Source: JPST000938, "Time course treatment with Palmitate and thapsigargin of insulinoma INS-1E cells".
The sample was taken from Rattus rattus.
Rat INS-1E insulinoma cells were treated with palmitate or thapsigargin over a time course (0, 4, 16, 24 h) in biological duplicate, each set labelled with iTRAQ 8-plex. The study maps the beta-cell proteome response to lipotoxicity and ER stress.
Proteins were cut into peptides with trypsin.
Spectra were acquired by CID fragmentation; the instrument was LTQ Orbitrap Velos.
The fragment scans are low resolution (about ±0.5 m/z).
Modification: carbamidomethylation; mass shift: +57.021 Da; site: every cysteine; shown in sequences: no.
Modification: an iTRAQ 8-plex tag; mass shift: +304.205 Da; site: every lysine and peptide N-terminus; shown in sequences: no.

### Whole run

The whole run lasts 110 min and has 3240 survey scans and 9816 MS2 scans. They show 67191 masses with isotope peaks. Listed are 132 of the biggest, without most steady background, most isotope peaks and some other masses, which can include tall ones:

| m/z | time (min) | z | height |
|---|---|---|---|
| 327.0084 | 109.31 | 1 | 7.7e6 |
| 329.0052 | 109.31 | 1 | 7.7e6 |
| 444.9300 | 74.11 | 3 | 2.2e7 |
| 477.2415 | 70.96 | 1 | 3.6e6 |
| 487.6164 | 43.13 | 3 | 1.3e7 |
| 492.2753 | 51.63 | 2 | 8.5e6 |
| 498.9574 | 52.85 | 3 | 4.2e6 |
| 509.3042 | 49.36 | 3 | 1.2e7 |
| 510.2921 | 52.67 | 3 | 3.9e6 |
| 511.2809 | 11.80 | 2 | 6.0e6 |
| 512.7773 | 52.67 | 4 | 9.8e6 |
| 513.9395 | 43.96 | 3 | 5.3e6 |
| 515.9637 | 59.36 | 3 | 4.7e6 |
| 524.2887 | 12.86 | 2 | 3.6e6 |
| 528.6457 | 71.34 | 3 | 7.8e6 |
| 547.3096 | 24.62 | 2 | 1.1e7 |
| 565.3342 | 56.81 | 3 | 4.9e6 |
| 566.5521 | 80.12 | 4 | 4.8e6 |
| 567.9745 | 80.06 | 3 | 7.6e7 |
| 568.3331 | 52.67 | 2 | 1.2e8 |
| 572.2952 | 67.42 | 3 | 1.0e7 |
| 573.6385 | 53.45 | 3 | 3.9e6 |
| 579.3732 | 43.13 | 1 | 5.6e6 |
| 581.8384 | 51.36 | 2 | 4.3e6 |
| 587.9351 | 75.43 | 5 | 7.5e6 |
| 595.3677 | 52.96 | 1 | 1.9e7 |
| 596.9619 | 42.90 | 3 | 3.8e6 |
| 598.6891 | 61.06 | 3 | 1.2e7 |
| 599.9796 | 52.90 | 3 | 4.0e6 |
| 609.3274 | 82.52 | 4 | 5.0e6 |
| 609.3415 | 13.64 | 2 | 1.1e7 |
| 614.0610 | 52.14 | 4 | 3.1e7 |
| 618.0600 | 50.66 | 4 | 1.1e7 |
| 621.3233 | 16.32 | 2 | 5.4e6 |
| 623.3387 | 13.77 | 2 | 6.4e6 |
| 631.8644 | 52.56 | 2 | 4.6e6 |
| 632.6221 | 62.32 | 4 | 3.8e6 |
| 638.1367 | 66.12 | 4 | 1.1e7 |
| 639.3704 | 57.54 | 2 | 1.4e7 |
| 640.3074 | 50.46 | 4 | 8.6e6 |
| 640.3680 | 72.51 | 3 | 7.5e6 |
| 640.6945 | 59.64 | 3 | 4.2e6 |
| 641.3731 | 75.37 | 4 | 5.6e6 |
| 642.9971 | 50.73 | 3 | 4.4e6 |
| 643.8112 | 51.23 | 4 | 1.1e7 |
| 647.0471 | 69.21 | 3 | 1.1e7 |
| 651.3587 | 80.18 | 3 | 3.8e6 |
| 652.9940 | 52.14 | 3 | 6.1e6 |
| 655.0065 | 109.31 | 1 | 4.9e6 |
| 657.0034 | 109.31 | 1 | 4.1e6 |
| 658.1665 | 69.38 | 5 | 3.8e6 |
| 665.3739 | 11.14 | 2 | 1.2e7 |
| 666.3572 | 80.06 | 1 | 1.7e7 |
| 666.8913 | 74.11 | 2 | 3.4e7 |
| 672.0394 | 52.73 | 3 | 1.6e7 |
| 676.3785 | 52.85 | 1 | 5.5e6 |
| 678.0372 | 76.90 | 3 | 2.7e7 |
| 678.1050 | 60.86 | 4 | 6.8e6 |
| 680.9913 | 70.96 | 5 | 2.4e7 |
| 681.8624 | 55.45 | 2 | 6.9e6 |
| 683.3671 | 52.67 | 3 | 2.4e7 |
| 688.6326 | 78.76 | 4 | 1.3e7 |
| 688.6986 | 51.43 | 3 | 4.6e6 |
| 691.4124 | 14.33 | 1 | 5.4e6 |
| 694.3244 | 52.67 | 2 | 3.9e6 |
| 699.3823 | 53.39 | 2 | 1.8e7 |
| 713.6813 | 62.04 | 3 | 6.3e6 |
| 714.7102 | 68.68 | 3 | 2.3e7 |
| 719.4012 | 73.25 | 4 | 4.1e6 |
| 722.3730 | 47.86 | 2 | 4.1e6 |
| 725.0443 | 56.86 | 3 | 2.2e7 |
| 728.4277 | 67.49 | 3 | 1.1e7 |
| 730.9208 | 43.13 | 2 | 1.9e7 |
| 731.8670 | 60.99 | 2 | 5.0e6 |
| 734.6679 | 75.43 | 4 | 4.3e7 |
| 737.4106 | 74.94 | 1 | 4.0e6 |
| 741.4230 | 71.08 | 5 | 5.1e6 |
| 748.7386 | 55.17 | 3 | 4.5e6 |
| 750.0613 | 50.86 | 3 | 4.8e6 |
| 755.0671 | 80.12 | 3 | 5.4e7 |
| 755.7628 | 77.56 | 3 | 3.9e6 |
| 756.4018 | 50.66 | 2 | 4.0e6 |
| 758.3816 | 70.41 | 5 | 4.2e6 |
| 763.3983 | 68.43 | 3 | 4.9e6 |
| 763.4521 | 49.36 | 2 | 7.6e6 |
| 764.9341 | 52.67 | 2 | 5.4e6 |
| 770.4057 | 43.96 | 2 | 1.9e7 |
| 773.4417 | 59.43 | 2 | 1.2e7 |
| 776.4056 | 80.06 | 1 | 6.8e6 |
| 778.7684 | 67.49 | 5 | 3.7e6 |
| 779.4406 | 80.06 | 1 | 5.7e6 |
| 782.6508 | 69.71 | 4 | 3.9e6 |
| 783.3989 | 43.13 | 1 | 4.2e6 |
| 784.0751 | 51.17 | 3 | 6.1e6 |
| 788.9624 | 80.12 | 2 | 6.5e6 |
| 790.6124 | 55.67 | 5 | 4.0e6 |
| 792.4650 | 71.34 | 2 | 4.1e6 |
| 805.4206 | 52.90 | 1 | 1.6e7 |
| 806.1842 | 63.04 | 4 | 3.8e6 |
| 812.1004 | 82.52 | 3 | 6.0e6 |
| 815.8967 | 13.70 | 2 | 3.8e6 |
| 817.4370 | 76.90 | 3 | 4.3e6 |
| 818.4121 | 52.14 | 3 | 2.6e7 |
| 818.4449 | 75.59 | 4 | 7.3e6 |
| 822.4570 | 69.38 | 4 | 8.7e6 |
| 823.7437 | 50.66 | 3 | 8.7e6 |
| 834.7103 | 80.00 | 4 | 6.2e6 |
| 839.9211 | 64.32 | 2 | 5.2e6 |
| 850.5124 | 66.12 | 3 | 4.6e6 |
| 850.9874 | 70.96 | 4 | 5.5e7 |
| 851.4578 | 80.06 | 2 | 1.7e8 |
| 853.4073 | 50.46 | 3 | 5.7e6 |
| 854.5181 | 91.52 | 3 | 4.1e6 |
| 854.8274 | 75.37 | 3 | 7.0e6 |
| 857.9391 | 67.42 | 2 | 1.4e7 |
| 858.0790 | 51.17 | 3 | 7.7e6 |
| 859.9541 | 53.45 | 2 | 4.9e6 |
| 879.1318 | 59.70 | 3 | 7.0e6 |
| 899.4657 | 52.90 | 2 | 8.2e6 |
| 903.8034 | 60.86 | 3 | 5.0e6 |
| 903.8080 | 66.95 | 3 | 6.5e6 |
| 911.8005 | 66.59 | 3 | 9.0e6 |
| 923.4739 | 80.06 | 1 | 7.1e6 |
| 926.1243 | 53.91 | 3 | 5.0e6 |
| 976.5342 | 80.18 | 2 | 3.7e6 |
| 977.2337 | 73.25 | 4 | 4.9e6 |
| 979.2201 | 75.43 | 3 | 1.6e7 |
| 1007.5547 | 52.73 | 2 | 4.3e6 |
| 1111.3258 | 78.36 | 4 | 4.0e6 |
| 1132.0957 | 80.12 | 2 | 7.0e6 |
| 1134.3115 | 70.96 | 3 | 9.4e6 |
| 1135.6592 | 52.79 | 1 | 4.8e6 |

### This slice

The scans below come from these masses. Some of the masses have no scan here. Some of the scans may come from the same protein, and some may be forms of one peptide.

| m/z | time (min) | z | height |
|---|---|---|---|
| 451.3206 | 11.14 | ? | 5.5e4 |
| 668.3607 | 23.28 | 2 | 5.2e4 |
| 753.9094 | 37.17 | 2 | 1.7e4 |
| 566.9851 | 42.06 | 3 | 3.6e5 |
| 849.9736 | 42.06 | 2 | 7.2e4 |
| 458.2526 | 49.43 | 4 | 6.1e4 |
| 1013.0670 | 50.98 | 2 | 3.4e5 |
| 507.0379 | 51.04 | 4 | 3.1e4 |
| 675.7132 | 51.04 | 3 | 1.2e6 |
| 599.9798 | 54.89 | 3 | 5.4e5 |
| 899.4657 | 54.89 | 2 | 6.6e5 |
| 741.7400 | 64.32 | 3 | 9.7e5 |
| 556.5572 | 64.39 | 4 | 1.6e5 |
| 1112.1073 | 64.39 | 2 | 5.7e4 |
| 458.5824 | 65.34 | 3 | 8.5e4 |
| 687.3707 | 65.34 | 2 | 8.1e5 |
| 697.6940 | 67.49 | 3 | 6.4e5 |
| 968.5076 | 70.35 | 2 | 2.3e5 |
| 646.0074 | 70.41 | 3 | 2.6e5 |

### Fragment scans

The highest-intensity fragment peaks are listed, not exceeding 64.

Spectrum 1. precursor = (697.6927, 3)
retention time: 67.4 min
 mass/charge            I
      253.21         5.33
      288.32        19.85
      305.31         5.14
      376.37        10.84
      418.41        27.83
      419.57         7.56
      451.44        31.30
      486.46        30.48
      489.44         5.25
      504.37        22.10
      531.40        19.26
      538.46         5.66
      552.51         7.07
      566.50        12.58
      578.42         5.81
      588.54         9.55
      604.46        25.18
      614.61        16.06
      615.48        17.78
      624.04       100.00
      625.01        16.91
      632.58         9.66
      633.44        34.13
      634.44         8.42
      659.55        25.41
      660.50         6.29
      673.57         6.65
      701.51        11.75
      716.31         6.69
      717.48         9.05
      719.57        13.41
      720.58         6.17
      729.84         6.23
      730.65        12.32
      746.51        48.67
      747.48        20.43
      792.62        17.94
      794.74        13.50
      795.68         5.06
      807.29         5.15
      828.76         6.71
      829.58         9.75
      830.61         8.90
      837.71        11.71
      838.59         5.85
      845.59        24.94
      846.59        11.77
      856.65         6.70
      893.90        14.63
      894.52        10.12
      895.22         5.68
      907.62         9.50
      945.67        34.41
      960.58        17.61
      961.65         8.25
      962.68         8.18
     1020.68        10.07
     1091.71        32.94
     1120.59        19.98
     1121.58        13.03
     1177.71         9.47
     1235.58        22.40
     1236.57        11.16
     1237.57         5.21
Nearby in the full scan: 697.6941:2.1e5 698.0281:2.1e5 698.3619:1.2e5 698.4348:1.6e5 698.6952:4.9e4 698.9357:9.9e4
Annotated peaks: y2 (288.32) | b1 (418.41) | b1 isotope (419.57) | b6 2+ (486.46) | y4 (504.37) | b2 (531.40) | b7 2+ (566.50) | a3 (604.46) | b8 2+ (624.04) | b3 (632.58) | y5 (633.44) | y5 isotope (634.44) | b9 2+ (673.57) | b4-H2O (701.51) | b4 (719.57) | b4 isotope (720.58) | y12 2+ (730.65) | y6 (746.51) | y6 isotope (747.48) | b11 2+ (794.74) | y14 2+ (837.71) | y7 (845.59) | y7 isotope (846.59) | b5 (856.65) | y8 (960.58) | y8 isotope (961.65) | y9 (1120.59) | y9 isotope (1121.58) | y10 (1235.58) | y10 isotope (1236.57)
Peptide call: LLTSHDCDVLESELR
Estimated probability: 99%
Runners-up: -

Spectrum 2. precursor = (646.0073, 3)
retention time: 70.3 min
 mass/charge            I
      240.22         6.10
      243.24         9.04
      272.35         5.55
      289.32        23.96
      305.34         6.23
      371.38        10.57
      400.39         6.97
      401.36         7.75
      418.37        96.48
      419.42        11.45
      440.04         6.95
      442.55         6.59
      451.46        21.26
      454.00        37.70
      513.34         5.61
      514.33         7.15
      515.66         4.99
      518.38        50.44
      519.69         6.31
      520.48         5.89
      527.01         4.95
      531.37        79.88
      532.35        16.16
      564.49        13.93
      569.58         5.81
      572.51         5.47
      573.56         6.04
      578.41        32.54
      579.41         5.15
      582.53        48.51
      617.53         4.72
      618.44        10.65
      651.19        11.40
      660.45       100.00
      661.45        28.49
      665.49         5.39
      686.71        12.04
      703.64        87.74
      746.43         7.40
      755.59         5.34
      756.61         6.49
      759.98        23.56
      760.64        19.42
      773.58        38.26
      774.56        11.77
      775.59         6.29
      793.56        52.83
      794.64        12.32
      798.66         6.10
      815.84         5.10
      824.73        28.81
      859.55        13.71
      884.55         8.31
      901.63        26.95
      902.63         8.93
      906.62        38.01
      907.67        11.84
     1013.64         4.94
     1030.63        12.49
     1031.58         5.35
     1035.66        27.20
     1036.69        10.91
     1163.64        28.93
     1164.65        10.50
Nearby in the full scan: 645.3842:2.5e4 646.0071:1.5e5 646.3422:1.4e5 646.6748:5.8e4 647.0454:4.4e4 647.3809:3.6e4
Annotated peaks: y2-NH3 (272.35) | y2 (289.32) | y3-H2O (400.39) | y3-NH3 (401.36) | b1 or y3 (418.37) | y7 2+ (451.46) | b5 2+ (454.00) | y4-H2O (513.34) | y4-NH3 (514.33) | b6 2+ (518.38) | y4 (531.37) | y4 isotope (532.35) | y9 2+ (572.51) | b7-H2O 2+ (573.56) | b2 (578.41) | b2 isotope (579.41) | b7 2+ (582.53) | y5 (660.45) | y5 isotope (661.45) | b3 (665.49) | b9 2+ (703.64) | y6-H2O (755.59) | y12 2+ or b10 2+ (759.98) | y6 (773.58) | y6 isotope (774.56) | b4 (793.56) | b4 isotope (794.64) | b11 2+ (824.73) | y7-NH3 (884.55) | y7 (901.63) | y7 isotope (902.63) | b5 (906.62) | b5 isotope (907.67) | y8-NH3 (1013.64) | y8 (1030.63) | y8 isotope (1031.58) | b6 (1035.66) | b6 isotope (1036.69) | b7 (1163.64) | b7 isotope (1164.65)
Peptide call: LCSQLEQLELENR
Estimated probability: 99%
Runners-up: -

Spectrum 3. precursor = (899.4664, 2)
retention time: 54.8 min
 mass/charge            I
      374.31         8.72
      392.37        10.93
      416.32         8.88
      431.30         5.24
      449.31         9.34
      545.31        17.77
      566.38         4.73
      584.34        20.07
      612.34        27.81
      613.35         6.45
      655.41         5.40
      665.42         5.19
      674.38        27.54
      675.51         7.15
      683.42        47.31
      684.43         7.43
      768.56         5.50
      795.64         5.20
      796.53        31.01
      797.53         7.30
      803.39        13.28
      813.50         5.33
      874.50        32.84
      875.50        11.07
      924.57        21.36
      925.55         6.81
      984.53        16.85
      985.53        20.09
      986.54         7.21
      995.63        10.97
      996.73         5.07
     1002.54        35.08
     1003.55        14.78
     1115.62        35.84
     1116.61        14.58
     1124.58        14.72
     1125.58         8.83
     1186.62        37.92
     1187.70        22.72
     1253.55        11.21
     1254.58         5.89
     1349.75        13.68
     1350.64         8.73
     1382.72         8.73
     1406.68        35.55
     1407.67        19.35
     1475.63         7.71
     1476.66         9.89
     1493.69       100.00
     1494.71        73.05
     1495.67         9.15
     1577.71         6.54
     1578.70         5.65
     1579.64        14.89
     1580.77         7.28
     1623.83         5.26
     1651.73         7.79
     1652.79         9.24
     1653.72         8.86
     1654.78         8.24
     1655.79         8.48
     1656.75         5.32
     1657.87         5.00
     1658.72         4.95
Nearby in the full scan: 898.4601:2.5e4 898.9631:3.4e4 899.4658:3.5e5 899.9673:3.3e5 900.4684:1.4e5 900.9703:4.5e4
Annotated peaks: b1 (392.37) | y3 (416.32) | b2-H2O (431.30) | b2 (449.31) | y4 (545.31) | a3 (584.34) | b3 (612.34) | b3 isotope (613.35) | a4 (655.41) | b4-H2O (665.42) | y5 (674.38) | b4 (683.42) | b4 isotope (684.43) | a5 (768.56) | b5 (796.53) | b5 isotope (797.53) | y6 (803.39) | y7 (874.50) | y7 isotope (875.50) | b6 (924.57) | b6 isotope (925.55) | y8-H2O (984.53) | y8-NH3 (985.53) | y8-NH3 isotope (986.54) | b7 (995.63) | b7 isotope (996.73) | y8 (1002.54) | y8 isotope (1003.55) | y9 (1115.62) | y9 isotope (1116.61) | b8 (1124.58) | b8 isotope (1125.58) | y10 (1186.62) | y10 isotope (1187.70) | b9 (1253.55) | b9 isotope (1254.58) | y11 (1349.75) | y11 isotope (1350.64) | b10 (1382.72) | y12 (1406.68) | y12 isotope (1407.67) | b11-NH3 (1493.69) | b11-NH3 isotope (1494.71) | b12 (1623.83)
Peptide call: SGYAIQAEEEQLR
Estimated probability: 99%
Runners-up: -

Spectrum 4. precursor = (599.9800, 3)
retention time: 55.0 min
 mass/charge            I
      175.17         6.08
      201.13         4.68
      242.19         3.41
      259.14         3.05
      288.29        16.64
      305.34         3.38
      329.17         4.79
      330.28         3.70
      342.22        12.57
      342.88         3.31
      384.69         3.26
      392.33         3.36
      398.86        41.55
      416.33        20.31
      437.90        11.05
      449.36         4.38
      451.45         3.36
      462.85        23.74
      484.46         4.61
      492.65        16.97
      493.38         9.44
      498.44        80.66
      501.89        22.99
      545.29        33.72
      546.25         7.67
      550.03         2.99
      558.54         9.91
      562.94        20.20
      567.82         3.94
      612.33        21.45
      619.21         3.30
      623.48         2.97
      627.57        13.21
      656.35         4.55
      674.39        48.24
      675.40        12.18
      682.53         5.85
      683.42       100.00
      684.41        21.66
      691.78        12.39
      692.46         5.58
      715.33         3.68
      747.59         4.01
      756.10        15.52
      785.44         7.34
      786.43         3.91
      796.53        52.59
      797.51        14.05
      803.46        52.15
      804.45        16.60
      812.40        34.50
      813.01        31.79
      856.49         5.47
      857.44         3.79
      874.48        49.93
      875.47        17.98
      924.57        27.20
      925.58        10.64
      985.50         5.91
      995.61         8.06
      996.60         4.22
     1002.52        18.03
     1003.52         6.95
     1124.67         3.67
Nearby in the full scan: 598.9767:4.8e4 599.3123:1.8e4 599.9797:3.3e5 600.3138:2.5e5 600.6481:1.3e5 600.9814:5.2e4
Same neutral mass as scan 3, in a different charge state and at about the same time. Recurring here: that scan's b7, b8, y3, y4, y5, y6, y7 and y8.
Annotated peaks: y1 (175.17) | y2 (288.29) | b4 2+ (342.22) | b1 (392.33) | b5 2+ (398.86) | y3 (416.33) | y7 2+ (437.90) | b2 (449.36) | b6 2+ (462.85) | b7 2+ (498.44) | y8 2+ (501.89) | y4 (545.29) | y4 isotope (546.25) | y9 2+ (558.54) | b8 2+ (562.94) | b3 (612.33) | b9 2+ (627.57) | y5-H2O (656.35) | y5 (674.39) | b4 (683.42) | b4 isotope (684.41) | b10 2+ (691.78) | b11 2+ (756.10) | y6-H2O (785.44) | b5 (796.53) | b5 isotope (797.51) | y6 (803.46) | y6 isotope (804.45) | b12 2+ (812.40) | y7-H2O (856.49) | y7 (874.48) | y7 isotope (875.47) | b6 (924.57) | b6 isotope (925.58) | y8-NH3 (985.50) | b7 (995.61) | b7 isotope (996.60) | y8 (1002.52) | y8 isotope (1003.52) | b8 (1124.67)
Peptide call: SGYAIQAEEEQLR
Estimated probability: 99%
Runners-up: -

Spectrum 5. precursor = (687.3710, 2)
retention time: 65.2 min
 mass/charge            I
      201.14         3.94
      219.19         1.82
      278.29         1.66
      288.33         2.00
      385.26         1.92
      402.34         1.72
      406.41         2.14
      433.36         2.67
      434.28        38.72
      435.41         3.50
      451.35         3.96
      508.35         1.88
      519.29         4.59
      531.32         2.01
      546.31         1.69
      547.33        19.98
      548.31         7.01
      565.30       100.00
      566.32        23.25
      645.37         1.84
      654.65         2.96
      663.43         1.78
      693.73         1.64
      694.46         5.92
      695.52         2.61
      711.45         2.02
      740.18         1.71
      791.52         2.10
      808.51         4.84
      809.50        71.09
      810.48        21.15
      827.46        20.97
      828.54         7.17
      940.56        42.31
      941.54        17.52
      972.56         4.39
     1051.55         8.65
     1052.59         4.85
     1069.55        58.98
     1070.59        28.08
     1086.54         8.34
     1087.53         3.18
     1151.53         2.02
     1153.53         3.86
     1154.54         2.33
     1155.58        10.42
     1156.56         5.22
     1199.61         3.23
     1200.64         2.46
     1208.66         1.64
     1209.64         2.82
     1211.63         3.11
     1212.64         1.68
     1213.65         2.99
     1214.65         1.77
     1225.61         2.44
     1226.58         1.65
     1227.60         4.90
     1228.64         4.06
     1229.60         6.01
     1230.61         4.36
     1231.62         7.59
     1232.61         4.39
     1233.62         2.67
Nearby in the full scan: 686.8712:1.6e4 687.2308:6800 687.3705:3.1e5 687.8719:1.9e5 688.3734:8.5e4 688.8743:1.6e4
Annotated peaks: y2 (288.33) | y3 (402.34) | a1 (406.41) | b1 (434.28) | b1 isotope (435.41) | b2 (547.33) | y4 (565.30) | y4 isotope (566.32) | b3 (694.46) | b3 isotope (695.52) | b4-H2O (791.52) | b4 (809.50) | y6 (827.46) | y6 isotope (828.54) | y7 (940.56) | y7 isotope (941.54) | b5 (972.56) | b6-NH3 (1069.55) | b6-NH3 isotope (1070.59) | b6 (1086.54) | b6 isotope (1087.53) | b7 (1199.61) | b7 isotope (1200.64)
Peptide call: ELFDYNLR
Estimated probability: 99%
Runners-up: -

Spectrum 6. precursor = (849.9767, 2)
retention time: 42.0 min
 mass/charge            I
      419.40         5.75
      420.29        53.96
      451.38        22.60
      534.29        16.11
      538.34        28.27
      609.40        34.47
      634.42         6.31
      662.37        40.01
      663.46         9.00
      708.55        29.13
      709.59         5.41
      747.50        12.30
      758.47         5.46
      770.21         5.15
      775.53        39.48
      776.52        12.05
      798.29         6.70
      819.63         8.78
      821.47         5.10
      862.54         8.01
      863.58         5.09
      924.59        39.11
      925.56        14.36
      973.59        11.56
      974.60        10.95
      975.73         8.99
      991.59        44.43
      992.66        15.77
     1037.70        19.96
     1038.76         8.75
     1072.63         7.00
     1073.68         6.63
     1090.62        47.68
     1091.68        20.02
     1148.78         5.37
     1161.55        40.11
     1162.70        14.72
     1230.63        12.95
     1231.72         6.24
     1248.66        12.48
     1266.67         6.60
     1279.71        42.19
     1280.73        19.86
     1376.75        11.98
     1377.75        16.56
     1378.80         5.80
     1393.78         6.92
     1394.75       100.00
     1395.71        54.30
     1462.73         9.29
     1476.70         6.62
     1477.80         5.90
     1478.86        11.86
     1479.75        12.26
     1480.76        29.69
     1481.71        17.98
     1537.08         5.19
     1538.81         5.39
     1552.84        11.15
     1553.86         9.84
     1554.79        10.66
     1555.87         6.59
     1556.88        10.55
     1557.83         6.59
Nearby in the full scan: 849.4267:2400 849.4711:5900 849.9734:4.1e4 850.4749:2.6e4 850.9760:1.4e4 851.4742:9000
Annotated peaks: y5 2+ (419.40) | b1 (420.29) | y1 (451.38) | b2 (534.29) | y2 (538.34) | y3 (609.40) | a3 (634.42) | b3 (662.37) | b3 isotope (663.46) | y4 (708.55) | y4 isotope (709.59) | a4 (747.50) | b4-NH3 (758.47) | b4 (775.53) | b4 isotope (776.52) | y5-H2O (819.63) | b5 (862.54) | b5 isotope (863.58) | y6 (924.59) | y6 isotope (925.56) | b6-H2O (973.59) | b6 (991.59) | b6 isotope (992.66) | y7 (1037.70) | y7 isotope (1038.76) | b7-H2O (1072.63) | b7 (1090.62) | b7 isotope (1091.68) | y8-NH3 (1148.78) | b8 (1161.55) | b8 isotope (1162.70) | b9-H2O (1230.63) | b9 (1248.66) | y9 (1279.71) | y9 isotope (1280.73)
Peptide call: DNQLSEVASK
Estimated probability: 99%
Runners-up: -

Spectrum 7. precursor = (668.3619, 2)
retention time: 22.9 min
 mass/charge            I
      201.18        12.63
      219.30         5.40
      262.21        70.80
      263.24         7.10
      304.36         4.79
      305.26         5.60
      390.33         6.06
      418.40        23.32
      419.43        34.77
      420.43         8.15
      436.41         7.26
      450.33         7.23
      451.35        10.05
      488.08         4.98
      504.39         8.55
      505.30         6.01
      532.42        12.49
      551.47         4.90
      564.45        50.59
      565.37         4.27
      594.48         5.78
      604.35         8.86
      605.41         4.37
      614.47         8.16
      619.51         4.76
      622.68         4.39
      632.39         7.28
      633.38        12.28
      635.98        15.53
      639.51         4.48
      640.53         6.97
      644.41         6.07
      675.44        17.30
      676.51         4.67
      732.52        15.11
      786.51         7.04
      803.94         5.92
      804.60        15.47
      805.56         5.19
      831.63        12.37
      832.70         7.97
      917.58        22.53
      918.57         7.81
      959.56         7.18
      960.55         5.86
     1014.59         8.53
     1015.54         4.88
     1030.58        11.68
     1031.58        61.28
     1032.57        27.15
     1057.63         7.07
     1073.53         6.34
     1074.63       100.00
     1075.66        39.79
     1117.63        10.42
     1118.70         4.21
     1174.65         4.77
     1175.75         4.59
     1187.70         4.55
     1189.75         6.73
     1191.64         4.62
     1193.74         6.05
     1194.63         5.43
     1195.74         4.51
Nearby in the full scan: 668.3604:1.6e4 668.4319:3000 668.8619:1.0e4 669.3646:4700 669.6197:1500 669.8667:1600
Annotated peaks: y2 (262.21) | b1 (419.43) | b1 isotope (420.43) | a2 (504.39) | b2 (532.42) | y5 (604.35) | y5 isotope (605.41) | a3 (633.38) | b3-NH3 (644.41) | y6 (675.44) | y6 isotope (676.51) | b4 (732.52) | y7-H2O (786.51) | y7 (804.60) | y7 isotope (805.56) | b5 (831.63) | b5 isotope (832.70) | y8 (917.58) | y8 isotope (918.57) | b6 (959.56) | b7-NH3 (1057.63) | b7 (1074.63) | b7 isotope (1075.66)
Peptide call: NLEAVQDSR
Estimated probability: 99%
Runners-up: -

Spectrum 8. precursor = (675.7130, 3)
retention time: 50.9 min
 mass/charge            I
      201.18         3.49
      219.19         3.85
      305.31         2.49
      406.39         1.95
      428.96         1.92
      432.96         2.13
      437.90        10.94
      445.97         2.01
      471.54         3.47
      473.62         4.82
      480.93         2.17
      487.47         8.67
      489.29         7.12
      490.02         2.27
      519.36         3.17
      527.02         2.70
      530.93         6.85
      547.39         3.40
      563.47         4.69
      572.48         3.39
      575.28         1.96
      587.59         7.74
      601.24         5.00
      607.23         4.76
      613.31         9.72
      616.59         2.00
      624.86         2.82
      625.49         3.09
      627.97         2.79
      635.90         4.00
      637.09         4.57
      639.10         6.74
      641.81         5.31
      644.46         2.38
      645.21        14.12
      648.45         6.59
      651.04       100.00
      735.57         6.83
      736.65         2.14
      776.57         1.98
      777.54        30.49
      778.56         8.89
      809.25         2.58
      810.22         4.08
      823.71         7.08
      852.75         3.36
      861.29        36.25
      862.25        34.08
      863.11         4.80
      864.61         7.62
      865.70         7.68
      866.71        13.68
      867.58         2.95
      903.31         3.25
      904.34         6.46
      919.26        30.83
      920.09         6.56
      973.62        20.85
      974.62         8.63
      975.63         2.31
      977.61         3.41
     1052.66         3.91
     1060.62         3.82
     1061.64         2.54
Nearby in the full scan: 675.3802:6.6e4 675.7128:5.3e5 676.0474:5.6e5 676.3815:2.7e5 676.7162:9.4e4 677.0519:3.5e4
Annotated peaks: b1 (406.39) | b5 2+ (437.90) | b6 2+ (487.47) | b2 (519.36) | y7 2+ (527.02) | b7 2+ (530.93) | b3 (648.45) | y4 (735.57) | y4 isotope (736.65) | b4 (777.54) | b4 isotope (778.56) | y5 (864.61) | b11 2+ (919.26) | b6 (973.62) | b6 isotope (974.62) | y7 (1052.66) | b7 (1060.62) | b7 isotope (1061.64)
Peptide call: TLEEPVSTEKNIG
Estimated probability: 99%
Runners-up: -

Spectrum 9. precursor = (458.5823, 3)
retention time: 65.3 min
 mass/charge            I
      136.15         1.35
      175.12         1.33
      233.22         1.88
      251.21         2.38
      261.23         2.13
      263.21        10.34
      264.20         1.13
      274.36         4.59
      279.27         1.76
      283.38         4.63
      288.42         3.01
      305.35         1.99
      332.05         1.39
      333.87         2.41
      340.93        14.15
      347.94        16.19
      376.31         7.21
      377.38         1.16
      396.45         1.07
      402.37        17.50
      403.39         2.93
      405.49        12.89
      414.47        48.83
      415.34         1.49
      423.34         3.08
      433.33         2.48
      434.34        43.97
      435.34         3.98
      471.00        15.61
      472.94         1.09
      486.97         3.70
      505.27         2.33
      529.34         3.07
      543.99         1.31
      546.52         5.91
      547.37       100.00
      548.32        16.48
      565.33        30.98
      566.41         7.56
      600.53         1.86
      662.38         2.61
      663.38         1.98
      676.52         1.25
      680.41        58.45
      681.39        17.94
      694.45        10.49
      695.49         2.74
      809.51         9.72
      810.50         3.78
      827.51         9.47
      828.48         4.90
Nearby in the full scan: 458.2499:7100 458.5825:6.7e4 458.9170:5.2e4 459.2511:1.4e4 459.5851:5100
Same neutral mass as scan 5, at another charge and at about the same time. Shared peaks include scan 5's b1, b2, b3, b4, y2, y3, y4 and y6.
Annotated peaks: imm(Y) (136.15) | y4 2+ (283.38) | y2 (288.42) | y5 2+ (340.93) | b3 2+ (347.94) | y3 (402.37) | y3 isotope (403.39) | b4 2+ or y6-H2O 2+ (405.49) | y6 2+ (414.47) | b1 (434.34) | b1 isotope (435.34) | y7 2+ (471.00) | b5 2+ (486.97) | b2-H2O (529.34) | b2 (547.37) | b2 isotope (548.32) | y4 (565.33) | y4 isotope (566.41) | y5-H2O (662.38) | y5 (680.41) | y5 isotope (681.39) | b3 (694.45) | b3 isotope (695.49) | b4 (809.51) | y6 (827.51) | y6 isotope (828.48)
Peptide call: ELFDYNLR
Estimated probability: 99%
Runners-up: -

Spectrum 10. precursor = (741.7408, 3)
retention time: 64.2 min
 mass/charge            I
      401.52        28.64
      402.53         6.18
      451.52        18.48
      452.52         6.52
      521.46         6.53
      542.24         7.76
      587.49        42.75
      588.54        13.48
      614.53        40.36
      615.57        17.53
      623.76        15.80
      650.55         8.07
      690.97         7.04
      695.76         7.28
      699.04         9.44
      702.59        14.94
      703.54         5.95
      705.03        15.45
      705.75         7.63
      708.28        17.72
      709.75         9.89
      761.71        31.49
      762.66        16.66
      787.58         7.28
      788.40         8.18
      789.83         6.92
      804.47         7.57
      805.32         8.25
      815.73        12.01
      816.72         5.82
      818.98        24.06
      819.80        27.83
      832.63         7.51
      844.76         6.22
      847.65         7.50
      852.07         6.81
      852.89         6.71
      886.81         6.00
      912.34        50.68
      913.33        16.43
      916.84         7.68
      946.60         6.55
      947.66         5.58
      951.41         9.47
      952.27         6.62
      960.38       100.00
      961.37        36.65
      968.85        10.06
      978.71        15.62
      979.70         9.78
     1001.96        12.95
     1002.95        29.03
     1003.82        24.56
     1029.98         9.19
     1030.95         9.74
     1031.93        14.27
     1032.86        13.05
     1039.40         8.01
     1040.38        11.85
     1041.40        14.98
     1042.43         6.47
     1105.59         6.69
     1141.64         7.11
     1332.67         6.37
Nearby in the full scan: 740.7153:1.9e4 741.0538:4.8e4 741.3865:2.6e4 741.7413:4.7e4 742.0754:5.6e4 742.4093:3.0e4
Annotated peaks: y3 (401.52) | y3 isotope (402.53) | b2 (521.46) | b4 2+ (542.24) | y5 (587.49) | y5 isotope (588.54) | b5 2+ (623.76) | b3 (650.55) | y6 (702.59) | y6 isotope (703.54) | b6 2+ (705.03) | b7 2+ (761.71) | y10 2+ (787.58) | y7 (815.73) | y7 isotope (816.72) | b8 2+ (818.98) | y11 2+ (852.07) | b10 2+ (912.34) | y12 2+ (916.84) | b11 2+ (968.85) | y8 (978.71) | y8 isotope (979.70) | y9 (1141.64)
Peptide call: SEEKYYIDADLLR
Estimated probability: 99%
Runners-up: -

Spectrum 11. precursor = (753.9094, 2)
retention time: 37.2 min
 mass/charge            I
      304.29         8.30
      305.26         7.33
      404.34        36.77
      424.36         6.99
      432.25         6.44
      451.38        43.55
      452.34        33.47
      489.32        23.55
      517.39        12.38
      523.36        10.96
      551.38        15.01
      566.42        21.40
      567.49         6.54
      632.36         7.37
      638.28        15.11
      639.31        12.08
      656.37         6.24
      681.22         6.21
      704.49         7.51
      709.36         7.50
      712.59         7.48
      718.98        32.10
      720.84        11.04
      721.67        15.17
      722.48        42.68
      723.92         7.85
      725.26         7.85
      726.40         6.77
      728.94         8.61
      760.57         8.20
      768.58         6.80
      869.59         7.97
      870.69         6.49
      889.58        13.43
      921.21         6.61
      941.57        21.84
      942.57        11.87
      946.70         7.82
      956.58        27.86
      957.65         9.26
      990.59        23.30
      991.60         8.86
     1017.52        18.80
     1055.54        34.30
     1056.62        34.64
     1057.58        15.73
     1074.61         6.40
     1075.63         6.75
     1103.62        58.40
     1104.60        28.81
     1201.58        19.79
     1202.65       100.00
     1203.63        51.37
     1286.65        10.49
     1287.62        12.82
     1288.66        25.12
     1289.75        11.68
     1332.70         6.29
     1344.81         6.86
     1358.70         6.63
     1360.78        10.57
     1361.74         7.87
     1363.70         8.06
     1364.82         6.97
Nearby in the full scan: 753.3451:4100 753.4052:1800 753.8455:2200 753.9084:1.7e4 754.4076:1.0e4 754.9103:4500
Annotated peaks: y2 (304.29) | b1 (404.34) | y3 (432.25) | a2 (489.32) | b2 (517.39) | y5 (632.36) | y6 (760.57) | y7 (889.58) | b6 (946.70) | y8 (990.59) | y8 isotope (991.60) | b7 (1075.63) | y9 (1103.62) | y9 isotope (1104.60) | b9 (1332.70)
Peptide call: VLTEQAEQER
Estimated probability: 90%
Runners-up: -

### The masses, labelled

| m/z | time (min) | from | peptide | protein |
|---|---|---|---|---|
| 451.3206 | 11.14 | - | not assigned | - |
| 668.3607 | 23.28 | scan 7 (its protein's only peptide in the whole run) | NLEAVQDSR | Dock6 (rests on one peptide) |
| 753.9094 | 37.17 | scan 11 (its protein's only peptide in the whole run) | VLTEQAEQER | UPF0415 protein C7orf25 homolog (Q5M888) (rests on one peptide) |
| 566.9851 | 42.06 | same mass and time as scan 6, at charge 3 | DNQLSEVASK | Nolc1 |
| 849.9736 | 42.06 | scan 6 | DNQLSEVASK | Nolc1 |
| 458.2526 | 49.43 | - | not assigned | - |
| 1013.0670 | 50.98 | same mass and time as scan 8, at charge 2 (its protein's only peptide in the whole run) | TLEEPVSTEKNIG | Scaf11 (rests on one peptide) |
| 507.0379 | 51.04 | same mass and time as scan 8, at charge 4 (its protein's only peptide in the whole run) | TLEEPVSTEKNIG | Scaf11 (rests on one peptide) |
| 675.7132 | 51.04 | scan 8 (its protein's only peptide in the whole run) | TLEEPVSTEKNIG | Scaf11 (rests on one peptide) |
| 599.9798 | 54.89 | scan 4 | SGYAIQAEEEQLR | Nup54 |
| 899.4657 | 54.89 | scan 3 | SGYAIQAEEEQLR | Nup54 |
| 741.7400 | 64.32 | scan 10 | SEEKYYIDADLLR | Nup54 |
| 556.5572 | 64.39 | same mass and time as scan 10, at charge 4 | SEEKYYIDADLLR | Nup54 |
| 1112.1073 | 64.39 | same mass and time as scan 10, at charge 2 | SEEKYYIDADLLR | Nup54 |
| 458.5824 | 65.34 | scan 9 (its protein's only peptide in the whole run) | ELFDYNLR | Ubr4 (rests on one peptide) |
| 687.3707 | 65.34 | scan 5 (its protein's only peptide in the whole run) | ELFDYNLR | Ubr4 (rests on one peptide) |
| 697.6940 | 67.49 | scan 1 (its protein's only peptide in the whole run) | LLTSHDCDVLESELR | Rnf213 (rests on one peptide) |
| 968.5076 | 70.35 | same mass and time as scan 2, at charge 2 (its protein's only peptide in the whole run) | LCSQLEQLELENR | Gripap1 (rests on one peptide) |
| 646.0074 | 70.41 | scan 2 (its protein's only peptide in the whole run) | LCSQLEQLELENR | Gripap1 (rests on one peptide) |

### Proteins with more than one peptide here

- Scans 3, 4 and 10: 2 peptides of Nuclear pore complex protein Nup54 (Nup54, P70582, Rattus norvegicus). These scans cover residues 402-414 and 452-464 of its 510 residues.